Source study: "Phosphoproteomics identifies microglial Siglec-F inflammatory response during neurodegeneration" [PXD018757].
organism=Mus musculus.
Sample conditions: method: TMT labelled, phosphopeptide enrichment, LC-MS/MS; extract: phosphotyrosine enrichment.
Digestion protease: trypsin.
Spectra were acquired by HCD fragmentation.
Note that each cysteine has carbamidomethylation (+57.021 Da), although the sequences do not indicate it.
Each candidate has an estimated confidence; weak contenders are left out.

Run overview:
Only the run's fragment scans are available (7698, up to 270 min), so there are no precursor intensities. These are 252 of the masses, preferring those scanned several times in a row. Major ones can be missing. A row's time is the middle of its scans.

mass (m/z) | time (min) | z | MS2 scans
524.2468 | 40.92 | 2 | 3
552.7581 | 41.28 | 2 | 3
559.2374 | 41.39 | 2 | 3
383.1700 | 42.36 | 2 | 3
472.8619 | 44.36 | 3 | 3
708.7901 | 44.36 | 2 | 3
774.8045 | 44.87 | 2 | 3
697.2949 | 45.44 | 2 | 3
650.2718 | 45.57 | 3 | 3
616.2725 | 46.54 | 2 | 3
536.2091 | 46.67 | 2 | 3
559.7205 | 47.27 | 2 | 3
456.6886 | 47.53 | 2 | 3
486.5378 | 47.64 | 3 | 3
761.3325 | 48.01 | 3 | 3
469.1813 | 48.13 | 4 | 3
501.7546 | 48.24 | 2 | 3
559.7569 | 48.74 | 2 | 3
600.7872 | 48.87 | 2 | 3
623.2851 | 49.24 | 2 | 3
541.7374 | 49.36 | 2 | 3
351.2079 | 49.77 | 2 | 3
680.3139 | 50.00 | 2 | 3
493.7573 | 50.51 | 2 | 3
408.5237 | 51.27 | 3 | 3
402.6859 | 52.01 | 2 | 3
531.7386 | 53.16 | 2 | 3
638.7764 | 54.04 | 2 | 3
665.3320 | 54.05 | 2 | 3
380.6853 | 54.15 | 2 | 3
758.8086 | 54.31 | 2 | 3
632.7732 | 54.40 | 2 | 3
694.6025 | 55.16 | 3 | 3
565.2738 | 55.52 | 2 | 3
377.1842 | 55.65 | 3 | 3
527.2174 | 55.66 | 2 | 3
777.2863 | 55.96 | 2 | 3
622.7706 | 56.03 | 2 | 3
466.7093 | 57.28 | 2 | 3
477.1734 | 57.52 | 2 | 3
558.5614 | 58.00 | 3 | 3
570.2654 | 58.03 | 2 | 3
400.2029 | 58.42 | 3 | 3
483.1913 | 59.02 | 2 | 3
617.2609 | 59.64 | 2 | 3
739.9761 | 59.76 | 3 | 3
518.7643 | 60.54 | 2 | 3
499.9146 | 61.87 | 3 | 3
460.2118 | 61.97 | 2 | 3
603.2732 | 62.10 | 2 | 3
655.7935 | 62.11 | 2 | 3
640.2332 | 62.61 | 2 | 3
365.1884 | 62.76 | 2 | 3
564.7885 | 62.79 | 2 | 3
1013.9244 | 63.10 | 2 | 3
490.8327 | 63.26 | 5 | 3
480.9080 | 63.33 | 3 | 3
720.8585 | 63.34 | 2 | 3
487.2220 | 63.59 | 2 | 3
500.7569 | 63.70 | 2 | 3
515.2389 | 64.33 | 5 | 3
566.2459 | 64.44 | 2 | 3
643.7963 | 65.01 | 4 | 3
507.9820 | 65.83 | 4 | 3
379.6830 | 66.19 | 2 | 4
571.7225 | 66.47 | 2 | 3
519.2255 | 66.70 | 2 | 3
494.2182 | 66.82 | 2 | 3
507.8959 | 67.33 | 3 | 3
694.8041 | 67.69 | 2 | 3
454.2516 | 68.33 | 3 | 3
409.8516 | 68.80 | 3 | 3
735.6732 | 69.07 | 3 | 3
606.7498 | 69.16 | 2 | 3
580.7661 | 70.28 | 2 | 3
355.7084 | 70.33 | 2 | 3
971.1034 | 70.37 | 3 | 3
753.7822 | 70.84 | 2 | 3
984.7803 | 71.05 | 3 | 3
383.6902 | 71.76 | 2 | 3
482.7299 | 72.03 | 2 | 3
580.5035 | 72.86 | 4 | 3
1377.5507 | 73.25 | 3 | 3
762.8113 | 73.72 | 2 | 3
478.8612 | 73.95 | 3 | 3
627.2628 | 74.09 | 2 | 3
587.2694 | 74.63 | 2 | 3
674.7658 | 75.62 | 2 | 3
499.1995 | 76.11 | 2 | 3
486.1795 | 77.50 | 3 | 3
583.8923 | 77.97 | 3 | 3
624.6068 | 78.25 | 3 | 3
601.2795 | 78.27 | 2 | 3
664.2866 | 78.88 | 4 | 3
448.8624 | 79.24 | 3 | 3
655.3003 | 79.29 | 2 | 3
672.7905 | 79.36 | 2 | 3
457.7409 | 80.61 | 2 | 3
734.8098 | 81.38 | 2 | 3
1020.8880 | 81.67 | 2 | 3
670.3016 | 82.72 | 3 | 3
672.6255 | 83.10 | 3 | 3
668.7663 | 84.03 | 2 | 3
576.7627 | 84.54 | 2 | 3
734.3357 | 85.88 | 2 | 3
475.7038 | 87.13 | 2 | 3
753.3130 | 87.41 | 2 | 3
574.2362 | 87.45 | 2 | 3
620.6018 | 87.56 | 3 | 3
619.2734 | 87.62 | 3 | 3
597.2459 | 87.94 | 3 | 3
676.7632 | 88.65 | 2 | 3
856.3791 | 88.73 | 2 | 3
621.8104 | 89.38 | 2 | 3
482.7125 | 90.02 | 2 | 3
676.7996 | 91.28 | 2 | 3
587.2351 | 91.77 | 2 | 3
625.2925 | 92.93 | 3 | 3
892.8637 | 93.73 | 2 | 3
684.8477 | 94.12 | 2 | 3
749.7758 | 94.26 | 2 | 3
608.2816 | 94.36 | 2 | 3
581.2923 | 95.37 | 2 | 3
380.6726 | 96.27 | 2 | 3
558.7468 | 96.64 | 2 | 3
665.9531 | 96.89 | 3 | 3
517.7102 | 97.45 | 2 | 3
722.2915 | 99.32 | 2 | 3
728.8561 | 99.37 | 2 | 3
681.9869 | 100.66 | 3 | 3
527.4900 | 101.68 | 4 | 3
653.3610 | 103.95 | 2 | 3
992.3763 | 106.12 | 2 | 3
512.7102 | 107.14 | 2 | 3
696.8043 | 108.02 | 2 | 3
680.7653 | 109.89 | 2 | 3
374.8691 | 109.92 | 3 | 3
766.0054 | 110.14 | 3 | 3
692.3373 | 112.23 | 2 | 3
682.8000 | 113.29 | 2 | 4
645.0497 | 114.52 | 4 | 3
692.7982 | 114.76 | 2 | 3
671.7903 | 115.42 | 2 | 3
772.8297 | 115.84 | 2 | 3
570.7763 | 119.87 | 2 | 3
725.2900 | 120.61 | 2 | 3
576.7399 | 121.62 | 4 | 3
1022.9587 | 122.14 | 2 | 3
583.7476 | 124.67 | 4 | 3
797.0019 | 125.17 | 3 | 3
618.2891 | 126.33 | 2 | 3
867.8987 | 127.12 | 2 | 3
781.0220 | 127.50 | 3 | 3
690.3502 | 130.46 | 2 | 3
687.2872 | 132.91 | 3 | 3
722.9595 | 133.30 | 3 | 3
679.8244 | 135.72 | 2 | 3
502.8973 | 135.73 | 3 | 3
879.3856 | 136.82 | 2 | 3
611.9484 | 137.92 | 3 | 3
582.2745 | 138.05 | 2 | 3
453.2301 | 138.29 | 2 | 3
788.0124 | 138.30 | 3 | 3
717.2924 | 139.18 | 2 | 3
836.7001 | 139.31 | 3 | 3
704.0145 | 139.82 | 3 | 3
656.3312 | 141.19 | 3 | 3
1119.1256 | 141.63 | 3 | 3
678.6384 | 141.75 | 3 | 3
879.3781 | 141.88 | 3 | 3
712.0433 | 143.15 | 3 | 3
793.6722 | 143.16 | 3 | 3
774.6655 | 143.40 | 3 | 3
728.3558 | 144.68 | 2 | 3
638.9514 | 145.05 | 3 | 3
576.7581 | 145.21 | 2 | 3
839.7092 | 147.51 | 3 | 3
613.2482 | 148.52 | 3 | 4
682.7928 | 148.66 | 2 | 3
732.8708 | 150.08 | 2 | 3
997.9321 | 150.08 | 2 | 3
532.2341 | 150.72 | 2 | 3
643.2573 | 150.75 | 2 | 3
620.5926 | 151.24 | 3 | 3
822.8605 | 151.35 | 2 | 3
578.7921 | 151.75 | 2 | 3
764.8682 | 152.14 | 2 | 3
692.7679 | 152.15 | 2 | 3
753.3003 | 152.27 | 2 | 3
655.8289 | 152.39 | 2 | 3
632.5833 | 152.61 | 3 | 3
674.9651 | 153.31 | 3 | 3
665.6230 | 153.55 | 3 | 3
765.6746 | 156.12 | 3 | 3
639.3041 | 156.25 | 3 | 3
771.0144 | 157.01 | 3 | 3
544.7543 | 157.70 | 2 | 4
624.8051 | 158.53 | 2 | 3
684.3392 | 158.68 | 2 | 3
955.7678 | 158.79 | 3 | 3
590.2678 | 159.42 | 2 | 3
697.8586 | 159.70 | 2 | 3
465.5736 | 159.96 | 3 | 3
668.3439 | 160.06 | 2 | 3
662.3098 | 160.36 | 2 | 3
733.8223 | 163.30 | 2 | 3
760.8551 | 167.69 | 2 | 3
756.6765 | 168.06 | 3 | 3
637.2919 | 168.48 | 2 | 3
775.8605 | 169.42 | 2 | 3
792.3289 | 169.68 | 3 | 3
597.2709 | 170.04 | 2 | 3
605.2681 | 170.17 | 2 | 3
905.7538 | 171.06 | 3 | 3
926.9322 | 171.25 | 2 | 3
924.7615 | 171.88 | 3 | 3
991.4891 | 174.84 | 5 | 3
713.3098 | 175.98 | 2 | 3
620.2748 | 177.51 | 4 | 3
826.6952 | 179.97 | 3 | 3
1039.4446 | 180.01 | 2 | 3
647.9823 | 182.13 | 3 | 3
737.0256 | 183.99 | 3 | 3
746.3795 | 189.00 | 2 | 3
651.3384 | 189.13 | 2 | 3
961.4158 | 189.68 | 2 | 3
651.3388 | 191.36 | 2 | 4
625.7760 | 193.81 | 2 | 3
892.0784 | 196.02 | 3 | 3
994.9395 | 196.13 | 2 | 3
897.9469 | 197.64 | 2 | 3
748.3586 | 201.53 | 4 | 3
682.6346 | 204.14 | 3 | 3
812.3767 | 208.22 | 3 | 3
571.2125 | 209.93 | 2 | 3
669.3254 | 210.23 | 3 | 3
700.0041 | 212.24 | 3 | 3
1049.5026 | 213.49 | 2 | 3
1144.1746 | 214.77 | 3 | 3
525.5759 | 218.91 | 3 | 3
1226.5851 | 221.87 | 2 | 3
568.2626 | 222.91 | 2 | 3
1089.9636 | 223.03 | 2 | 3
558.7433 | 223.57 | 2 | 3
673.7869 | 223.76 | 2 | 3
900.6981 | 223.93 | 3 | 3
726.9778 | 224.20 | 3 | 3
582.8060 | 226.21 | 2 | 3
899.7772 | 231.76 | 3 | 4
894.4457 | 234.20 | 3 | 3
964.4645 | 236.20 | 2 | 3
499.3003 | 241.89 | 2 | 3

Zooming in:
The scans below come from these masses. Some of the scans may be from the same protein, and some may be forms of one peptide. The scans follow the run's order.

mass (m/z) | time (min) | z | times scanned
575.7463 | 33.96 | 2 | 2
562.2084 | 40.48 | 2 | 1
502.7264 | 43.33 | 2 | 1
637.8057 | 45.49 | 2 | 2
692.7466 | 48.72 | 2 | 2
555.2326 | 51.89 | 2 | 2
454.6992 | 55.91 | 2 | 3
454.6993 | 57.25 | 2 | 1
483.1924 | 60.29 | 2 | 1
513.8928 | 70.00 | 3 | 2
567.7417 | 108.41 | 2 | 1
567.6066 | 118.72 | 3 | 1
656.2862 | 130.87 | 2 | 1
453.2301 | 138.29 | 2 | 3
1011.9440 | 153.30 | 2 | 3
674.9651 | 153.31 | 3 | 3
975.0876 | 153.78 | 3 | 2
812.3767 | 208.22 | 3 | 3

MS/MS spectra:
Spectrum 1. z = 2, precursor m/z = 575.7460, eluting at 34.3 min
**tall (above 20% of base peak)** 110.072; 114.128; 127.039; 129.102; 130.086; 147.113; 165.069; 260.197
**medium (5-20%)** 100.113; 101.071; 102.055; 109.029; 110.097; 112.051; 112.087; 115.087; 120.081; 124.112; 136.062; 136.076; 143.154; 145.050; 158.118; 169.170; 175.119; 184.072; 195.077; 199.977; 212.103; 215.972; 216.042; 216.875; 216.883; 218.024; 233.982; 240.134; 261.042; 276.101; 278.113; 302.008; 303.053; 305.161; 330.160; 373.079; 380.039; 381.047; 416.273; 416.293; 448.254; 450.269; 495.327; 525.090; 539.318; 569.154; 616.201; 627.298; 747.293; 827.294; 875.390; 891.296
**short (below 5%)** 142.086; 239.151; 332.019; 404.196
Putative IDs:
* M[+15.9949]QKY[+79.9663]EDIK (prob. 98%)
Source protein: Neuronal membrane glycoprotein M6-a (Gpm6a, P35802)
Annotation:
101.071  imm Q
102.055  imm E
129.102  y(1)-H2O
130.086  y(1)-NH3
136.076  imm Y
147.113  y(1)
212.103  b(2)-CH4SO
216.042  imm Y(ph)
260.197  y(2)
276.101  b(2)
404.196  b(3)
616.201  int KY[+79.9663]ED
747.293  y(5)
827.294  b(6)-CH4SO
875.390  y(6)
891.296  b(6)

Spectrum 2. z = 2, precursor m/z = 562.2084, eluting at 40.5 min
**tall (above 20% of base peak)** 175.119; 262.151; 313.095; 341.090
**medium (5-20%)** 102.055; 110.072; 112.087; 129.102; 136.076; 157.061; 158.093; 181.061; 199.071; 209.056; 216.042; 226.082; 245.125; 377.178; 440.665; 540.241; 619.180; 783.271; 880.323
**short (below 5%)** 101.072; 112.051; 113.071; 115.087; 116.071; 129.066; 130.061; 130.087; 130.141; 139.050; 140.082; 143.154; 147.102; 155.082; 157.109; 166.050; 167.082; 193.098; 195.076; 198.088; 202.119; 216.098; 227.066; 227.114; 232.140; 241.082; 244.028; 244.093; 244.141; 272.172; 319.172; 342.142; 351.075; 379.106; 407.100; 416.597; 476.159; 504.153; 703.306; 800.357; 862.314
Putative IDs:
* ENPY[+79.9663]YDSR (prob. 98%)
Source protein: Clathrin heavy chain 1 (Cltc, Q68FD5)
Annotation:
102.055  a(1)
112.087  imm R-NH3
136.076  imm Y
157.109  y(1)-H2O
158.093  y(1)-NH3
175.119  y(1)
216.042  imm Y(ph)
216.098  a(2)
226.082  b(2)-H2O
227.066  b(2)-NH3
244.093  b(2)
244.141  y(2)-H2O
245.125  y(2)-NH3
262.151  y(2)
313.095  int PY[+79.9663]-CO
341.090  int PY[+79.9663]
377.178  y(3)
379.106  int Y[+79.9663]Y-CO
407.100  int Y[+79.9663]Y
440.665  y(6)^2
504.153  int PY[+79.9663]Y
540.241  y(4)
619.180  int PY[+79.9663]YD
783.271  y(5)
862.314  y(6)-H2O
880.323  y(6)

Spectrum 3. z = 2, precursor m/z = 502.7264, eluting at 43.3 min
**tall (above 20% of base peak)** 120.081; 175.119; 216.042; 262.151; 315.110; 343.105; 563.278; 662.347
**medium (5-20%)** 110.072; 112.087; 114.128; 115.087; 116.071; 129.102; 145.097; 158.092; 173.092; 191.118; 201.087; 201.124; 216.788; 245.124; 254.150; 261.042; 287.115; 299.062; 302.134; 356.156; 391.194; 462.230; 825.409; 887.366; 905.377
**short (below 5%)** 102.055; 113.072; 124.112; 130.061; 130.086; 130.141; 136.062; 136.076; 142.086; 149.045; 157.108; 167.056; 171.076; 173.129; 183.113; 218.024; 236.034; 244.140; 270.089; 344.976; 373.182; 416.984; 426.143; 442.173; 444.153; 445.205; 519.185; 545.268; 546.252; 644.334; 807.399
Putative IDs:
* VY[+79.9663]VTAESR (prob. 99%)
Source protein: Tyrosine-protein kinase ABL2 (Abl2, Q4JIM5)
Annotation:
102.055  imm E
112.087  imm R-NH3
136.076  imm Y
145.097  int TA-CO
157.108  y(1)-H2O
158.092  y(1)-NH3
173.092  int TA
173.129  int VT-CO
175.119  y(1)
183.113  int VT-H2O
201.087  int AE
201.124  int VT
216.042  imm Y(ph)
244.140  y(2)-H2O
245.124  y(2)-NH3
262.151  y(2)
302.134  int TAE
315.110  a(2)
343.105  b(2)
373.182  y(3)-H2O
391.194  y(3)
426.143  int Y[+79.9663]VT-H2O
442.173  b(3)
444.153  int Y[+79.9663]VT
445.205  y(4)-NH3
462.230  y(4)
545.268  y(5)-H2O
546.252  y(5)-NH3
563.278  y(5)
644.334  y(6)-H2O
662.347  y(6)
887.366  y(7)-H2O
905.377  y(7)

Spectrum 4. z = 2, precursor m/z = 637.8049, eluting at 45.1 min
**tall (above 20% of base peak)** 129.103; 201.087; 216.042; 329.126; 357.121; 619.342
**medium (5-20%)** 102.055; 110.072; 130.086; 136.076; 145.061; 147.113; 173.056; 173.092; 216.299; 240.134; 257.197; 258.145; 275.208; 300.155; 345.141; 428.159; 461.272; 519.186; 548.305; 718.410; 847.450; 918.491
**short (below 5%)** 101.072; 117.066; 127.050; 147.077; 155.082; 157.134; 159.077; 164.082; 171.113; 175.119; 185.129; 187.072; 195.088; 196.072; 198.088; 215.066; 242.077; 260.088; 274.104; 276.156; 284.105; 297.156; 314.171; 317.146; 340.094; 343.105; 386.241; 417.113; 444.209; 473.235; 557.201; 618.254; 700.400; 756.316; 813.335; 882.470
Putative IDs:
* Y[+79.9663]LAEVASGEKK (prob. 98%)
Source protein: 14-3-3 protein eta (Ywhah, P68510)
Annotation:
102.055  imm E
117.066  int SG-CO
127.050  int SG-H2O
129.103  y(1)-H2O
130.086  y(1)-NH3
136.076  imm Y
145.061  int SG
147.113  y(1)
157.134  int LA-CO
159.077  int AS
171.113  int VA
173.092  int AE-CO
185.129  int LA
187.072  int GE
201.087  int AE
216.042  a(1)
240.134  int EK-H2O
257.197  y(2)-H2O
258.145  int EK
274.104  int SGE
275.208  y(2)
300.155  int AEV
314.171  int LAE
329.126  a(2)
345.141  int ASGE
357.121  b(2)
386.241  y(3)-H2O
428.159  b(3)
461.272  y(4)
548.305  y(5)
557.201  b(4)
619.342  y(6)
700.400  y(7)-H2O
718.410  y(7)
847.450  y(8)
918.491  y(9)

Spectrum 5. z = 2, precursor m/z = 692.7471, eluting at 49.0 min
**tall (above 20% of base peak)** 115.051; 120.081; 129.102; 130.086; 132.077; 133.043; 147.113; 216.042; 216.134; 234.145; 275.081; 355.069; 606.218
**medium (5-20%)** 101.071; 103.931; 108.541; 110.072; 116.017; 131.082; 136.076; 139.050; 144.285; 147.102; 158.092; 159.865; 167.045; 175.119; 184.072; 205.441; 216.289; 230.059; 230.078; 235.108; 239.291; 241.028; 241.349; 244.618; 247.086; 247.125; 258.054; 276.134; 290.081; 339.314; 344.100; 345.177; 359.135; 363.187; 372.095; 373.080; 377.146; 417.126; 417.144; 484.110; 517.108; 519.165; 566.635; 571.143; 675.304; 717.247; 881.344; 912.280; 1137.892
Putative IDs:
* NCNDFQY[+79.9663]ESK (prob. 99%)
Source protein: 14-3-3 protein eta (Ywhah, P68510)
Annotation:
101.071  imm Q
120.081  imm F
129.102  y(1)-H2O
130.086  y(1)-NH3
133.043  imm C(cam)
136.076  imm Y
147.113  y(1)
216.042  imm Y(ph)
216.134  y(2)-H2O
234.145  y(2)
247.086  a(2)
258.054  b(2)-NH3
275.081  b(2)
345.177  y(3)-H2O
363.187  y(3)
372.095  b(3)-NH3
377.146  int NDF
519.165  int FQY[+79.9663]
606.218  y(4)
717.247  y(5)-NH3
881.344  y(6)

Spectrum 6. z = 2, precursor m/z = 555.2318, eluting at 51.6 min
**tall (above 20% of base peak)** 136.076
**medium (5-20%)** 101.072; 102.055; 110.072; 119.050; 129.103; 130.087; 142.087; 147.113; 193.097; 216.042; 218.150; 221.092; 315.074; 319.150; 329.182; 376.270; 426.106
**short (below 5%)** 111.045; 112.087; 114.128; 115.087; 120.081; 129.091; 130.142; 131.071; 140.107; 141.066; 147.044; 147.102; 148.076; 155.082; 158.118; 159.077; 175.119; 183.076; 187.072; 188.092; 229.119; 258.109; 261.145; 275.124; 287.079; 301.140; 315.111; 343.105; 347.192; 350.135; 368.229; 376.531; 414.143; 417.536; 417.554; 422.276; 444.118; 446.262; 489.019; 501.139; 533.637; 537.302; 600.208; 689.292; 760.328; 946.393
Putative IDs:
* YGEAY[+79.9663]VEAK (prob. 99%)
Source protein: Synaptotagmin-12 (Syt12, Q920N7)
Annotation:
102.055  imm E
129.103  y(1)-H2O
130.087  y(1)-NH3
136.076  imm Y
147.113  y(1)
159.077  int GE-CO
187.072  int GE
193.097  a(2)
216.042  imm Y(ph)
218.150  y(2)
221.092  b(2)
229.119  int VE
258.109  int GEA
287.079  int AY[+79.9663]-CO
315.074  int AY[+79.9663]
315.111  int Y[+79.9663]V-CO
329.182  y(3)-H2O
343.105  int Y[+79.9663]V
347.192  y(3)
350.135  b(3)
414.143  int AY[+79.9663]V
426.106  int EAY[+79.9663]-H2O
444.118  int EAY[+79.9663]
446.262  y(4)
501.139  int GEAY[+79.9663]
689.292  y(5)
760.328  y(6)
946.393  y(8)

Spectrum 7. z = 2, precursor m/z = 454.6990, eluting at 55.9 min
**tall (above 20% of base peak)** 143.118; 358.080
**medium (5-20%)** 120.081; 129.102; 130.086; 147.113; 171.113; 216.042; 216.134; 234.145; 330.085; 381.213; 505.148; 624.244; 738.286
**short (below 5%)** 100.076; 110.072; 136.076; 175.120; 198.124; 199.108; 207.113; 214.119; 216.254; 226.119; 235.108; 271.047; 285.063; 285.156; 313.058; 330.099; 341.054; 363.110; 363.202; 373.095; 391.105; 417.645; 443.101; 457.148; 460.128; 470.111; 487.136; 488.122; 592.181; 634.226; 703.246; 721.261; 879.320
Putative IDs:
* AVNY[+79.9663]FSK (prob. 99%)
Source protein: Clathrin heavy chain 1 (Cltc, Q68FD5)
Annotation:
120.081  imm F
129.102  y(1)-H2O
130.086  y(1)-NH3
136.076  imm Y
143.118  a(2)
147.113  y(1)
171.113  b(2)
207.113  int FS-CO
214.119  int VN
216.042  imm Y(ph)
216.134  y(2)-H2O
234.145  y(2)
235.108  int FS
285.156  b(3)
330.085  int NY[+79.9663]-CO
358.080  int NY[+79.9663]
363.110  int Y[+79.9663]F-CO
363.202  y(3)-H2O
381.213  y(3)
391.105  int Y[+79.9663]F
457.148  int VNY[+79.9663]
505.148  int NY[+79.9663]F
592.181  int NY[+79.9663]FS
624.244  y(4)
721.261  y(5)-NH3
738.286  y(5)

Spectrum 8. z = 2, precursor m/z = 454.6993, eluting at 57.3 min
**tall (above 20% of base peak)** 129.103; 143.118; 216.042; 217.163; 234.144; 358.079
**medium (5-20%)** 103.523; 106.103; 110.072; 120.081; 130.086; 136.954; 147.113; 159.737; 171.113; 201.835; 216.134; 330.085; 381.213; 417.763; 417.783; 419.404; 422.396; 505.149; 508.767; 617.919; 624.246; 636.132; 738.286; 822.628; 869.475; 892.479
Same precursor as scan 7. Shared peaks include scan 7's b(2), y(1), y(2), y(3), y(4) and y(5).
Putative IDs:
* AVNY[+79.9663]FSK (prob. 99%)
Source protein: Clathrin heavy chain 1 (Cltc, Q68FD5)
Annotation:
120.081  imm F
129.103  y(1)-H2O
130.086  y(1)-NH3
143.118  a(2)
147.113  y(1)
171.113  b(2)
216.042  imm Y(ph)
216.134  y(2)-H2O
234.144  y(2)
330.085  int NY[+79.9663]-CO
358.079  int NY[+79.9663]
381.213  y(3)
505.149  int NY[+79.9663]F
624.246  y(4)
738.286  y(5)

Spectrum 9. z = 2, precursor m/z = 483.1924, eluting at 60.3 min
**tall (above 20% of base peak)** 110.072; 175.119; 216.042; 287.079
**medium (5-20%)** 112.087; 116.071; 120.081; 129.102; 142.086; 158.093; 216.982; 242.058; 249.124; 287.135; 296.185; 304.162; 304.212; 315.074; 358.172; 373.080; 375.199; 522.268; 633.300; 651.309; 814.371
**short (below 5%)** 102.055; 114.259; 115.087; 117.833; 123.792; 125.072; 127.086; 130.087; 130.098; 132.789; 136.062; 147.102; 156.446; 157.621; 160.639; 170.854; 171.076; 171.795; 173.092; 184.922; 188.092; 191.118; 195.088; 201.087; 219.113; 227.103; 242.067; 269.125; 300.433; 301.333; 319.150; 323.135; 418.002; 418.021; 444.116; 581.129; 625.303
Putative IDs:
* AY[+79.9663]EFAER (prob. 99%)
Source protein: Clathrin heavy chain 1 (Cltc, Q68FD5)
Annotation:
102.055  imm E
112.087  imm R-NH3
120.081  imm F
158.093  y(1)-NH3
175.119  y(1)
216.042  imm Y(ph)
287.079  a(2)
287.135  y(2)-NH3
304.162  y(2)
315.074  b(2)
358.172  y(3)-NH3
375.199  y(3)
444.116  b(3)
522.268  y(4)
633.300  y(5)-H2O
651.309  y(5)

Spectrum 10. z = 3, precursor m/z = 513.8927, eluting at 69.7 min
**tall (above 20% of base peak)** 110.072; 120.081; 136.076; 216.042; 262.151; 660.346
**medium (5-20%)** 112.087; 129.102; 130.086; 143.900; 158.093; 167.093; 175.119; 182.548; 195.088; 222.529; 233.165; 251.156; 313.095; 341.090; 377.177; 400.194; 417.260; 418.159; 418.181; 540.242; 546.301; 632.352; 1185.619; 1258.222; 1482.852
Relative to scan 2, the neutral mass is about 416.25 Da heavier. Shared peaks include that scan's y(1), y(2), y(3) and y(4). Shifted by that mass: scan 2's b(2) to 660.346 (b(5) here).
Putative IDs:
* FLRENPY[+79.9663]YDSR (prob. 95%)
Source protein: Clathrin heavy chain 1 (Cltc, Q68FD5)
Annotation:
112.087  imm R-NH3
120.081  imm F
136.076  imm Y
158.093  y(1)-NH3
175.119  y(1)
216.042  imm Y(ph)
233.165  a(2)
262.151  y(2)
313.095  int PY[+79.9663]-CO
341.090  int PY[+79.9663]
377.177  y(3)
400.194  int REN
417.260  b(3)
540.242  y(4)
546.301  b(4)
632.352  a(5)
660.346  b(5)

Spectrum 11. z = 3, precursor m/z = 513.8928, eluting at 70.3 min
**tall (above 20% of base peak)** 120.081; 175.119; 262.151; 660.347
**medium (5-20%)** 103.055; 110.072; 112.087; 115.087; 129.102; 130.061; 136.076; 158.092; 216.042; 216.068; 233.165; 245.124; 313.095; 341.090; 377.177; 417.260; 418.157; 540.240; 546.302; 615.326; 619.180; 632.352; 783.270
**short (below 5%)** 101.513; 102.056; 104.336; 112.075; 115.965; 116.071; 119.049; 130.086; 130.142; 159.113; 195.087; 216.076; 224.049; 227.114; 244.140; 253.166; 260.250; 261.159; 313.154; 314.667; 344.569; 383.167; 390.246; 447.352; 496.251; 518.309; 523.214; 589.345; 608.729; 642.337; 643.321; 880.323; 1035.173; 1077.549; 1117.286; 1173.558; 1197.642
Same precursor as scan 10. The peaks in common include that scan's b(3), b(4), b(5), y(1), y(2), y(3) and y(4).
Putative IDs:
* FLRENPY[+79.9663]YDSR (prob. 99%)
Source protein: Clathrin heavy chain 1 (Cltc, Q68FD5)
Annotation:
102.056  imm E
112.087  imm R-NH3
120.081  imm F
136.076  imm Y
158.092  y(1)-NH3
175.119  y(1)
216.042  imm Y(ph)
233.165  a(2)
244.140  y(2)-H2O
245.124  y(2)-NH3
261.159  b(2)
262.151  y(2)
313.095  int PY[+79.9663]-CO
341.090  int PY[+79.9663]
377.177  y(3)
417.260  b(3)
518.309  a(4)
523.214  y(4)-NH3
540.240  y(4)
546.302  b(4)
619.180  int PY[+79.9663]YD
632.352  a(5)
642.337  b(5)-H2O
643.321  b(5)-NH3
660.347  b(5)
783.270  y(5)
880.323  y(6)

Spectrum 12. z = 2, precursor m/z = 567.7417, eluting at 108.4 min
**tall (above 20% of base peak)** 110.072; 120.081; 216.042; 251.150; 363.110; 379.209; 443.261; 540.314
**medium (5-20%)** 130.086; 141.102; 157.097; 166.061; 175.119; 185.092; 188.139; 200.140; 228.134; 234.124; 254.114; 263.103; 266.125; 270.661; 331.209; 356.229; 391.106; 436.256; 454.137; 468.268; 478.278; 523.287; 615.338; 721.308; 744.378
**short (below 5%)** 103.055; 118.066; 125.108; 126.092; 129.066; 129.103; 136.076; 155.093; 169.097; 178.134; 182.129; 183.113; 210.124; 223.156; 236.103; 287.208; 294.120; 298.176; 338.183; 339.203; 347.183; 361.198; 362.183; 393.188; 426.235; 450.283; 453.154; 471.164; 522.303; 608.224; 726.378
Putative IDs:
* Y[+79.9663]FEFHGVR (prob. 98%)
Source protein: Sulfotransferase 4A1 (Sult4a1, P63046)
Annotation:
110.072  imm H
120.081  imm F
129.103  int GV-CO
136.076  imm Y
157.097  int GV
175.119  y(1)
216.042  a(1)
331.209  y(3)
363.110  a(2)
391.106  b(2)
468.268  y(4)
615.338  y(5)
744.378  y(6)

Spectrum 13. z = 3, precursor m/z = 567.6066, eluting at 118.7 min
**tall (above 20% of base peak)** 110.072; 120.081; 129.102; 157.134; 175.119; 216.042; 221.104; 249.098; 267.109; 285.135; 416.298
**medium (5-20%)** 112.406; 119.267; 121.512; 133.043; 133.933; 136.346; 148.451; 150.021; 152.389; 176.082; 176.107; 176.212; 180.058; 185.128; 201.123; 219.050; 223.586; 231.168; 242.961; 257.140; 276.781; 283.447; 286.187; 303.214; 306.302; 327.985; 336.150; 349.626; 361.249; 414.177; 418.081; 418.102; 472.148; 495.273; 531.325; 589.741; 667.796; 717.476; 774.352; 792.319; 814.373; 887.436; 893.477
Putative IDs:
* ALEHFTDLY[+79.9663]DIKR (prob. 99%)
Source protein: Clathrin heavy chain 1 (Cltc, Q68FD5)
Annotation:
110.072  imm H
120.081  imm F
157.134  a(2)
175.119  y(1)
185.128  b(2)
216.042  imm Y(ph)
249.098  int EH-H2O
257.140  int HF-CO
267.109  int EH
285.135  int HF
286.187  y(2)-NH3
303.214  y(2)
414.177  int EHF
416.298  y(3)
472.148  int DLY[+79.9663]
531.325  y(4)
774.352  y(5)
814.373  b(7)
887.436  y(6)

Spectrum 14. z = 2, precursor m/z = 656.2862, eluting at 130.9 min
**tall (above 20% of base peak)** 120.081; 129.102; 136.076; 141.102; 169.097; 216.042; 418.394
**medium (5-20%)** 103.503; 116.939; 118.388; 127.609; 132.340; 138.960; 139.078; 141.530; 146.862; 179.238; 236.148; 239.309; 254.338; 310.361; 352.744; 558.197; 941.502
Putative IDs: unknown

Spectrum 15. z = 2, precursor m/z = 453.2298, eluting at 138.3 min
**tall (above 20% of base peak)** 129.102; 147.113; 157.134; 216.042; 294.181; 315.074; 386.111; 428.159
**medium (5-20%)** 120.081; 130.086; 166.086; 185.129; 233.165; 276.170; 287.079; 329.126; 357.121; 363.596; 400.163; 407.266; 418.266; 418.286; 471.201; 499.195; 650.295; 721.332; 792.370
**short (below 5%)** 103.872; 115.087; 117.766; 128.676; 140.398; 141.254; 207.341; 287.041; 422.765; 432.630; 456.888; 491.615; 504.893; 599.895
Putative IDs:
* IAAY[+79.9663]LFK (prob. 99%)
Source protein: Clathrin heavy chain 1 (Cltc, Q68FD5)
Annotation:
120.081  imm F
129.102  y(1)-H2O
130.086  y(1)-NH3
147.113  y(1)
157.134  a(2)
185.129  b(2)
216.042  imm Y(ph)
276.170  y(2)-H2O
294.181  y(2)
386.111  int AAY[+79.9663]
407.266  y(3)
428.159  int AY[+79.9663]L
471.201  a(4)
499.195  b(4)
650.295  y(4)
721.332  y(5)
792.370  y(6)

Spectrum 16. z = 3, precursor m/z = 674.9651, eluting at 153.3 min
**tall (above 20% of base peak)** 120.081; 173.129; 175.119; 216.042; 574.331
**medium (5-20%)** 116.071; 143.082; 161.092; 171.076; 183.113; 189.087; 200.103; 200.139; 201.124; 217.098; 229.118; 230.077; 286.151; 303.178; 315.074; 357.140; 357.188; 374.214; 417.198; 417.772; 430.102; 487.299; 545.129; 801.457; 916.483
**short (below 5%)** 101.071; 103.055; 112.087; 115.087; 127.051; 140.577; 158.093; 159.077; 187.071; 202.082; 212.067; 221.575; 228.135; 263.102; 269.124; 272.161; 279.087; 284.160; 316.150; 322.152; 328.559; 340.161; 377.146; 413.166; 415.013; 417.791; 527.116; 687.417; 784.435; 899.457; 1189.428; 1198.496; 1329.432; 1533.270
Putative IDs:
* TSIDAY[+79.9663]DNFDNISLAQR (prob. 99%)
Source protein: Clathrin heavy chain 1 (Cltc, Q68FD5)
Annotation:
101.071  imm Q
112.087  imm R-NH3
120.081  imm F
158.093  y(1)-NH3
159.077  int DA-CO
161.092  a(2)
171.076  b(2)-H2O
173.129  int SI-CO
175.119  y(1)
183.113  int SI-H2O
187.071  int DA
189.087  b(2)
200.103  int AQ
200.139  int NI-CO
201.124  int SI
202.082  int DN-CO
216.042  imm Y(ph)
228.135  int NI
229.118  int ID
230.077  int DN
263.102  int FD
272.161  int SLA
284.160  b(3)-H2O
286.151  y(2)-NH3
303.178  y(2)
315.074  int AY[+79.9663]
316.150  int SID
357.188  y(3)-NH3
374.214  y(3)
377.146  int DNF
417.198  b(4)
430.102  int DAY[+79.9663]
487.299  y(4)
545.129  int DAY[+79.9663]D
574.331  y(5)
687.417  y(6)
784.435  y(7)-NH3
801.457  y(7)
899.457  y(8)-NH3
916.483  y(8)

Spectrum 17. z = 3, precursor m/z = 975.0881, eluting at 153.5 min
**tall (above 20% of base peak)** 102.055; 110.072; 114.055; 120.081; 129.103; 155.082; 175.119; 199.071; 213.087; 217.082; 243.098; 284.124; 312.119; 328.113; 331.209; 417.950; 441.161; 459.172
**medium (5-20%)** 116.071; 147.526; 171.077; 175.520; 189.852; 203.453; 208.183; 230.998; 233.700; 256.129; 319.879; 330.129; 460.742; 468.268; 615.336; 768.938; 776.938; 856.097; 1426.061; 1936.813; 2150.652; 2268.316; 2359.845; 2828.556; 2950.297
Against scan 12, the neutral mass is about 1788.77 Da heavier. Recurring here: that scan's y(1), y(3), y(4) and y(5).
Putative IDs:
* [+42.0106]-AESEAETPGTPGEFESKY[+79.9663]FEFHGVR (prob. 75%)
* [+42.0106]-AESEAETPGTPGEFES[+79.9663]KYFEFHGVR (prob. 10%)
Source protein: Sulfotransferase 4A1 (Sult4a1, P63046)
Annotation for the leading candidate:
102.055  imm E
110.072  imm H
114.055  b(1)
120.081  imm F
175.119  y(1)
243.098  b(2)
256.129  int TPG
284.124  int PGE
312.119  b(3)-H2O
330.129  b(3)
331.209  y(3)
441.161  b(4)-H2O
459.172  b(4)
468.268  y(4)
615.336  y(5)

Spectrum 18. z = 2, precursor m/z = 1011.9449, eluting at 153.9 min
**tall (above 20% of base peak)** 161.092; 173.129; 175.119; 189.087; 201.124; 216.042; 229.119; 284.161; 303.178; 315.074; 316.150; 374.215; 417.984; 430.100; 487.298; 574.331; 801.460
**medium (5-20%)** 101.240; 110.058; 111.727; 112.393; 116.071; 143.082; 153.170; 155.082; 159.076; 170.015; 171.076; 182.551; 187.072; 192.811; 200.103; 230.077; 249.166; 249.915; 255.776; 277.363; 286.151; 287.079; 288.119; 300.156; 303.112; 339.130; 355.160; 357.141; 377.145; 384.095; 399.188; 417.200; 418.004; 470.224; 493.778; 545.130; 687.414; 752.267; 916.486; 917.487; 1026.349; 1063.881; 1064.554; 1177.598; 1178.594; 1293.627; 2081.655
The same neutral mass as scan 16, at another charge. Shared peaks include that scan's y(1), y(2), y(3), y(4), y(5), y(6), y(7) and y(8).
Putative IDs:
* TSIDAY[+79.9663]DNFDNISLAQR (prob. 99%)
Source protein: Clathrin heavy chain 1 (Cltc, Q68FD5)
Annotation:
159.076  int DA-CO
161.092  a(2)
171.076  b(2)-H2O
173.129  int SI-CO
175.119  y(1)
187.072  int DA
189.087  b(2)
200.103  int AQ
201.124  int SI
216.042  imm Y(ph)
229.119  int ID
230.077  int DN
284.161  b(3)-H2O
286.151  y(2)-NH3
287.079  int AY[+79.9663]-CO
300.156  int IDA
303.178  y(2)
315.074  int AY[+79.9663]
316.150  int SID
374.215  y(3)
377.145  int DNF
399.188  b(4)-H2O
417.200  b(4)
430.100  int DAY[+79.9663]
470.224  b(5)-H2O
487.298  y(4)
545.130  int DAY[+79.9663]D
574.331  y(5)
687.414  y(6)
801.460  y(7)
916.486  y(8)
1177.598  y(10)

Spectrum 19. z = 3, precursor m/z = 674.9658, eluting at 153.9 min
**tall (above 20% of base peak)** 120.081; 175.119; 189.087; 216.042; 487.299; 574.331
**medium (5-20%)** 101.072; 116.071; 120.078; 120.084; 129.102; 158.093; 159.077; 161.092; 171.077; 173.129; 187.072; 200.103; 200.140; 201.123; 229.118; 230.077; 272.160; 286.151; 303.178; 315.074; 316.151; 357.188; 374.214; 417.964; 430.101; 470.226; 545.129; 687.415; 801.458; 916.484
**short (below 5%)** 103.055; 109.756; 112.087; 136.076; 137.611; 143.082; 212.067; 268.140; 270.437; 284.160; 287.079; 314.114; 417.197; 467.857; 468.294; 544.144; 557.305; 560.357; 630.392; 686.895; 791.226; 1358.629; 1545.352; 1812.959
The same neutral mass as scan 18, in a different charge state and at about the same time. The peaks in common include that scan's y(1), y(2), y(3), y(4), y(5), y(6), y(7) and y(8).
Putative IDs:
* TSIDAY[+79.9663]DNFDNISLAQR (prob. 99%)
Source protein: Clathrin heavy chain 1 (Cltc, Q68FD5)
Annotation:
101.072  imm Q
112.087  imm R-NH3
120.081  imm F
136.076  imm Y
158.093  y(1)-NH3
159.077  int DA-CO
161.092  a(2)
171.077  b(2)-H2O
173.129  int SI-CO
175.119  y(1)
187.072  int DA
189.087  b(2)
200.103  int AQ
201.123  int SI
216.042  imm Y(ph)
229.118  int ID
230.077  int DN
272.160  int SLA
284.160  b(3)-H2O
286.151  y(2)-NH3
287.079  int AY[+79.9663]-CO
303.178  y(2)
315.074  int AY[+79.9663]
316.151  int SID
357.188  y(3)-NH3
374.214  y(3)
417.197  b(4)
430.101  int DAY[+79.9663]
470.226  b(5)-H2O
487.299  y(4)
544.144  int AY[+79.9663]DN
545.129  int DAY[+79.9663]D
557.305  y(5)-NH3
574.331  y(5)
687.415  y(6)
801.458  y(7)
916.484  y(8)

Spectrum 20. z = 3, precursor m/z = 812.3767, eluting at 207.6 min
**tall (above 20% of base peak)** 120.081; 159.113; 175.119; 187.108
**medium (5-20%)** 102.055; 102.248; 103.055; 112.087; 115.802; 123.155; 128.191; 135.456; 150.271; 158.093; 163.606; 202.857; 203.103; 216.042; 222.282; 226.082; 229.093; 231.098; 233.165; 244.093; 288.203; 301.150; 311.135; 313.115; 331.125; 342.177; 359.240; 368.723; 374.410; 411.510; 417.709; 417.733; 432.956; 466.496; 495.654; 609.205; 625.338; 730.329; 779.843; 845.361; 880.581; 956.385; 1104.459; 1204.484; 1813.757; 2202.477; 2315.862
Putative IDs:
* SVNESLNNLFITEEDY[+79.9663]QALR (prob. 90%)
Source protein: Clathrin heavy chain 1 (Cltc, Q68FD5)
Annotation:
102.055  imm E
112.087  imm R-NH3
120.081  imm F
158.093  y(1)-NH3
159.113  a(2)
175.119  y(1)
187.108  b(2)
203.103  int TE-CO
216.042  imm Y(ph)
226.082  int NE-H2O
229.093  int NN
231.098  int TE
244.093  int NE
288.203  y(2)
301.150  b(3)
313.115  int NES-H2O
331.125  int NES
342.177  int LNN
359.240  y(3)
730.329  y(5)
845.361  y(6)
956.385  y(7)-H2O
1204.484  y(9)

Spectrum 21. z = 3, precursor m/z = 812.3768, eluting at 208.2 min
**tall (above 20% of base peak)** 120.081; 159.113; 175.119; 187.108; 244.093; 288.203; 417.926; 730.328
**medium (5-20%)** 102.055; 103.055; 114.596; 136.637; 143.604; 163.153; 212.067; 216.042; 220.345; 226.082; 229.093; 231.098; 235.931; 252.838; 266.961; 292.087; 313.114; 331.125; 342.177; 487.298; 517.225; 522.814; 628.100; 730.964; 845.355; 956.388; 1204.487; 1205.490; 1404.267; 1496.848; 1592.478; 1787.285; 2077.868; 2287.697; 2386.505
The same precursor as scan 20. The peaks in common include that scan's b(2), y(1), y(2), y(5), y(6) and y(9).
Putative IDs:
* SVNESLNNLFITEEDY[+79.9663]QALR (prob. 90%)
Source protein: Clathrin heavy chain 1 (Cltc, Q68FD5)
Annotation:
102.055  imm E
120.081  imm F
159.113  a(2)
175.119  y(1)
187.108  b(2)
216.042  imm Y(ph)
226.082  int NE-H2O
229.093  int NN
231.098  int TE
244.093  int NE
288.203  y(2)
313.114  int NES-H2O
331.125  int NES
342.177  int LNN
487.298  y(4)
517.225  b(5)
730.328  y(5)
845.355  y(6)
956.388  y(7)-H2O
1204.487  y(9)

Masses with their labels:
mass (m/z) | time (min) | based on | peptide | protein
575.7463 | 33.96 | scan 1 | M[+15.9949]QKY[+79.9663]EDIK | Gpm6a
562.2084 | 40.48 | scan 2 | ENPY[+79.9663]YDSR | Cltc
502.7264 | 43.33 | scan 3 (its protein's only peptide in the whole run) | VY[+79.9663]VTAESR | Abl2 (rests on one peptide)
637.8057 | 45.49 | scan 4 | Y[+79.9663]LAEVASGEKK | Ywhah
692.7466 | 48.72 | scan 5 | NCNDFQY[+79.9663]ESK | Ywhah
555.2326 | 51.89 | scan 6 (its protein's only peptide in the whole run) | YGEAY[+79.9663]VEAK | Syt12 (rests on one peptide)
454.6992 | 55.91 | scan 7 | AVNY[+79.9663]FSK | Cltc
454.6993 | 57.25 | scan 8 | AVNY[+79.9663]FSK | Cltc
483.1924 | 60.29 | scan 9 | AY[+79.9663]EFAER | Cltc
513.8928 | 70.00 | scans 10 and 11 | FLRENPY[+79.9663]YDSR | Cltc
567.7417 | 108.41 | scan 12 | Y[+79.9663]FEFHGVR | Sult4a1
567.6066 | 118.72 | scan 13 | ALEHFTDLY[+79.9663]DIKR | Cltc
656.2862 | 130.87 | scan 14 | unassigned | -
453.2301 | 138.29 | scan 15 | IAAY[+79.9663]LFK | Cltc
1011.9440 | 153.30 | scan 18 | TSIDAY[+79.9663]DNFDNISLAQR | Cltc
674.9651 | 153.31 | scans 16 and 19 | TSIDAY[+79.9663]DNFDNISLAQR | Cltc
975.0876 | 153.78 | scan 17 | [+42.0106]-AESEAETPGTPGEFESKY[+79.9663]FEFHGVR (site uncertain) | Sult4a1
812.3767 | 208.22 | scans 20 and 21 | SVNESLNNLFITEEDY[+79.9663]QALR | Cltc

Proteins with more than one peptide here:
- Scans 2, 7, 8, 9, 10, 11, 13, 15, 16, 18, 19, 20 and 21: 8 peptides of Clathrin heavy chain 1 (Cltc, Q68FD5). These scans cover residues 626-638, 893-903, 1095-1101, 1435-1441, 1462-1498 and 1510-1516 of its 1675 residues.
- Scans 4 and 5: 2 peptides of 14-3-3 protein eta (Ywhah, P68510). These scans cover residues 111-120 and 133-143 of its 246 residues.
- Scans 12 and 17: 2 peptides of Sulfotransferase 4A1 (Sult4a1, P63046). These scans cover residues 2-26 of its 284 residues.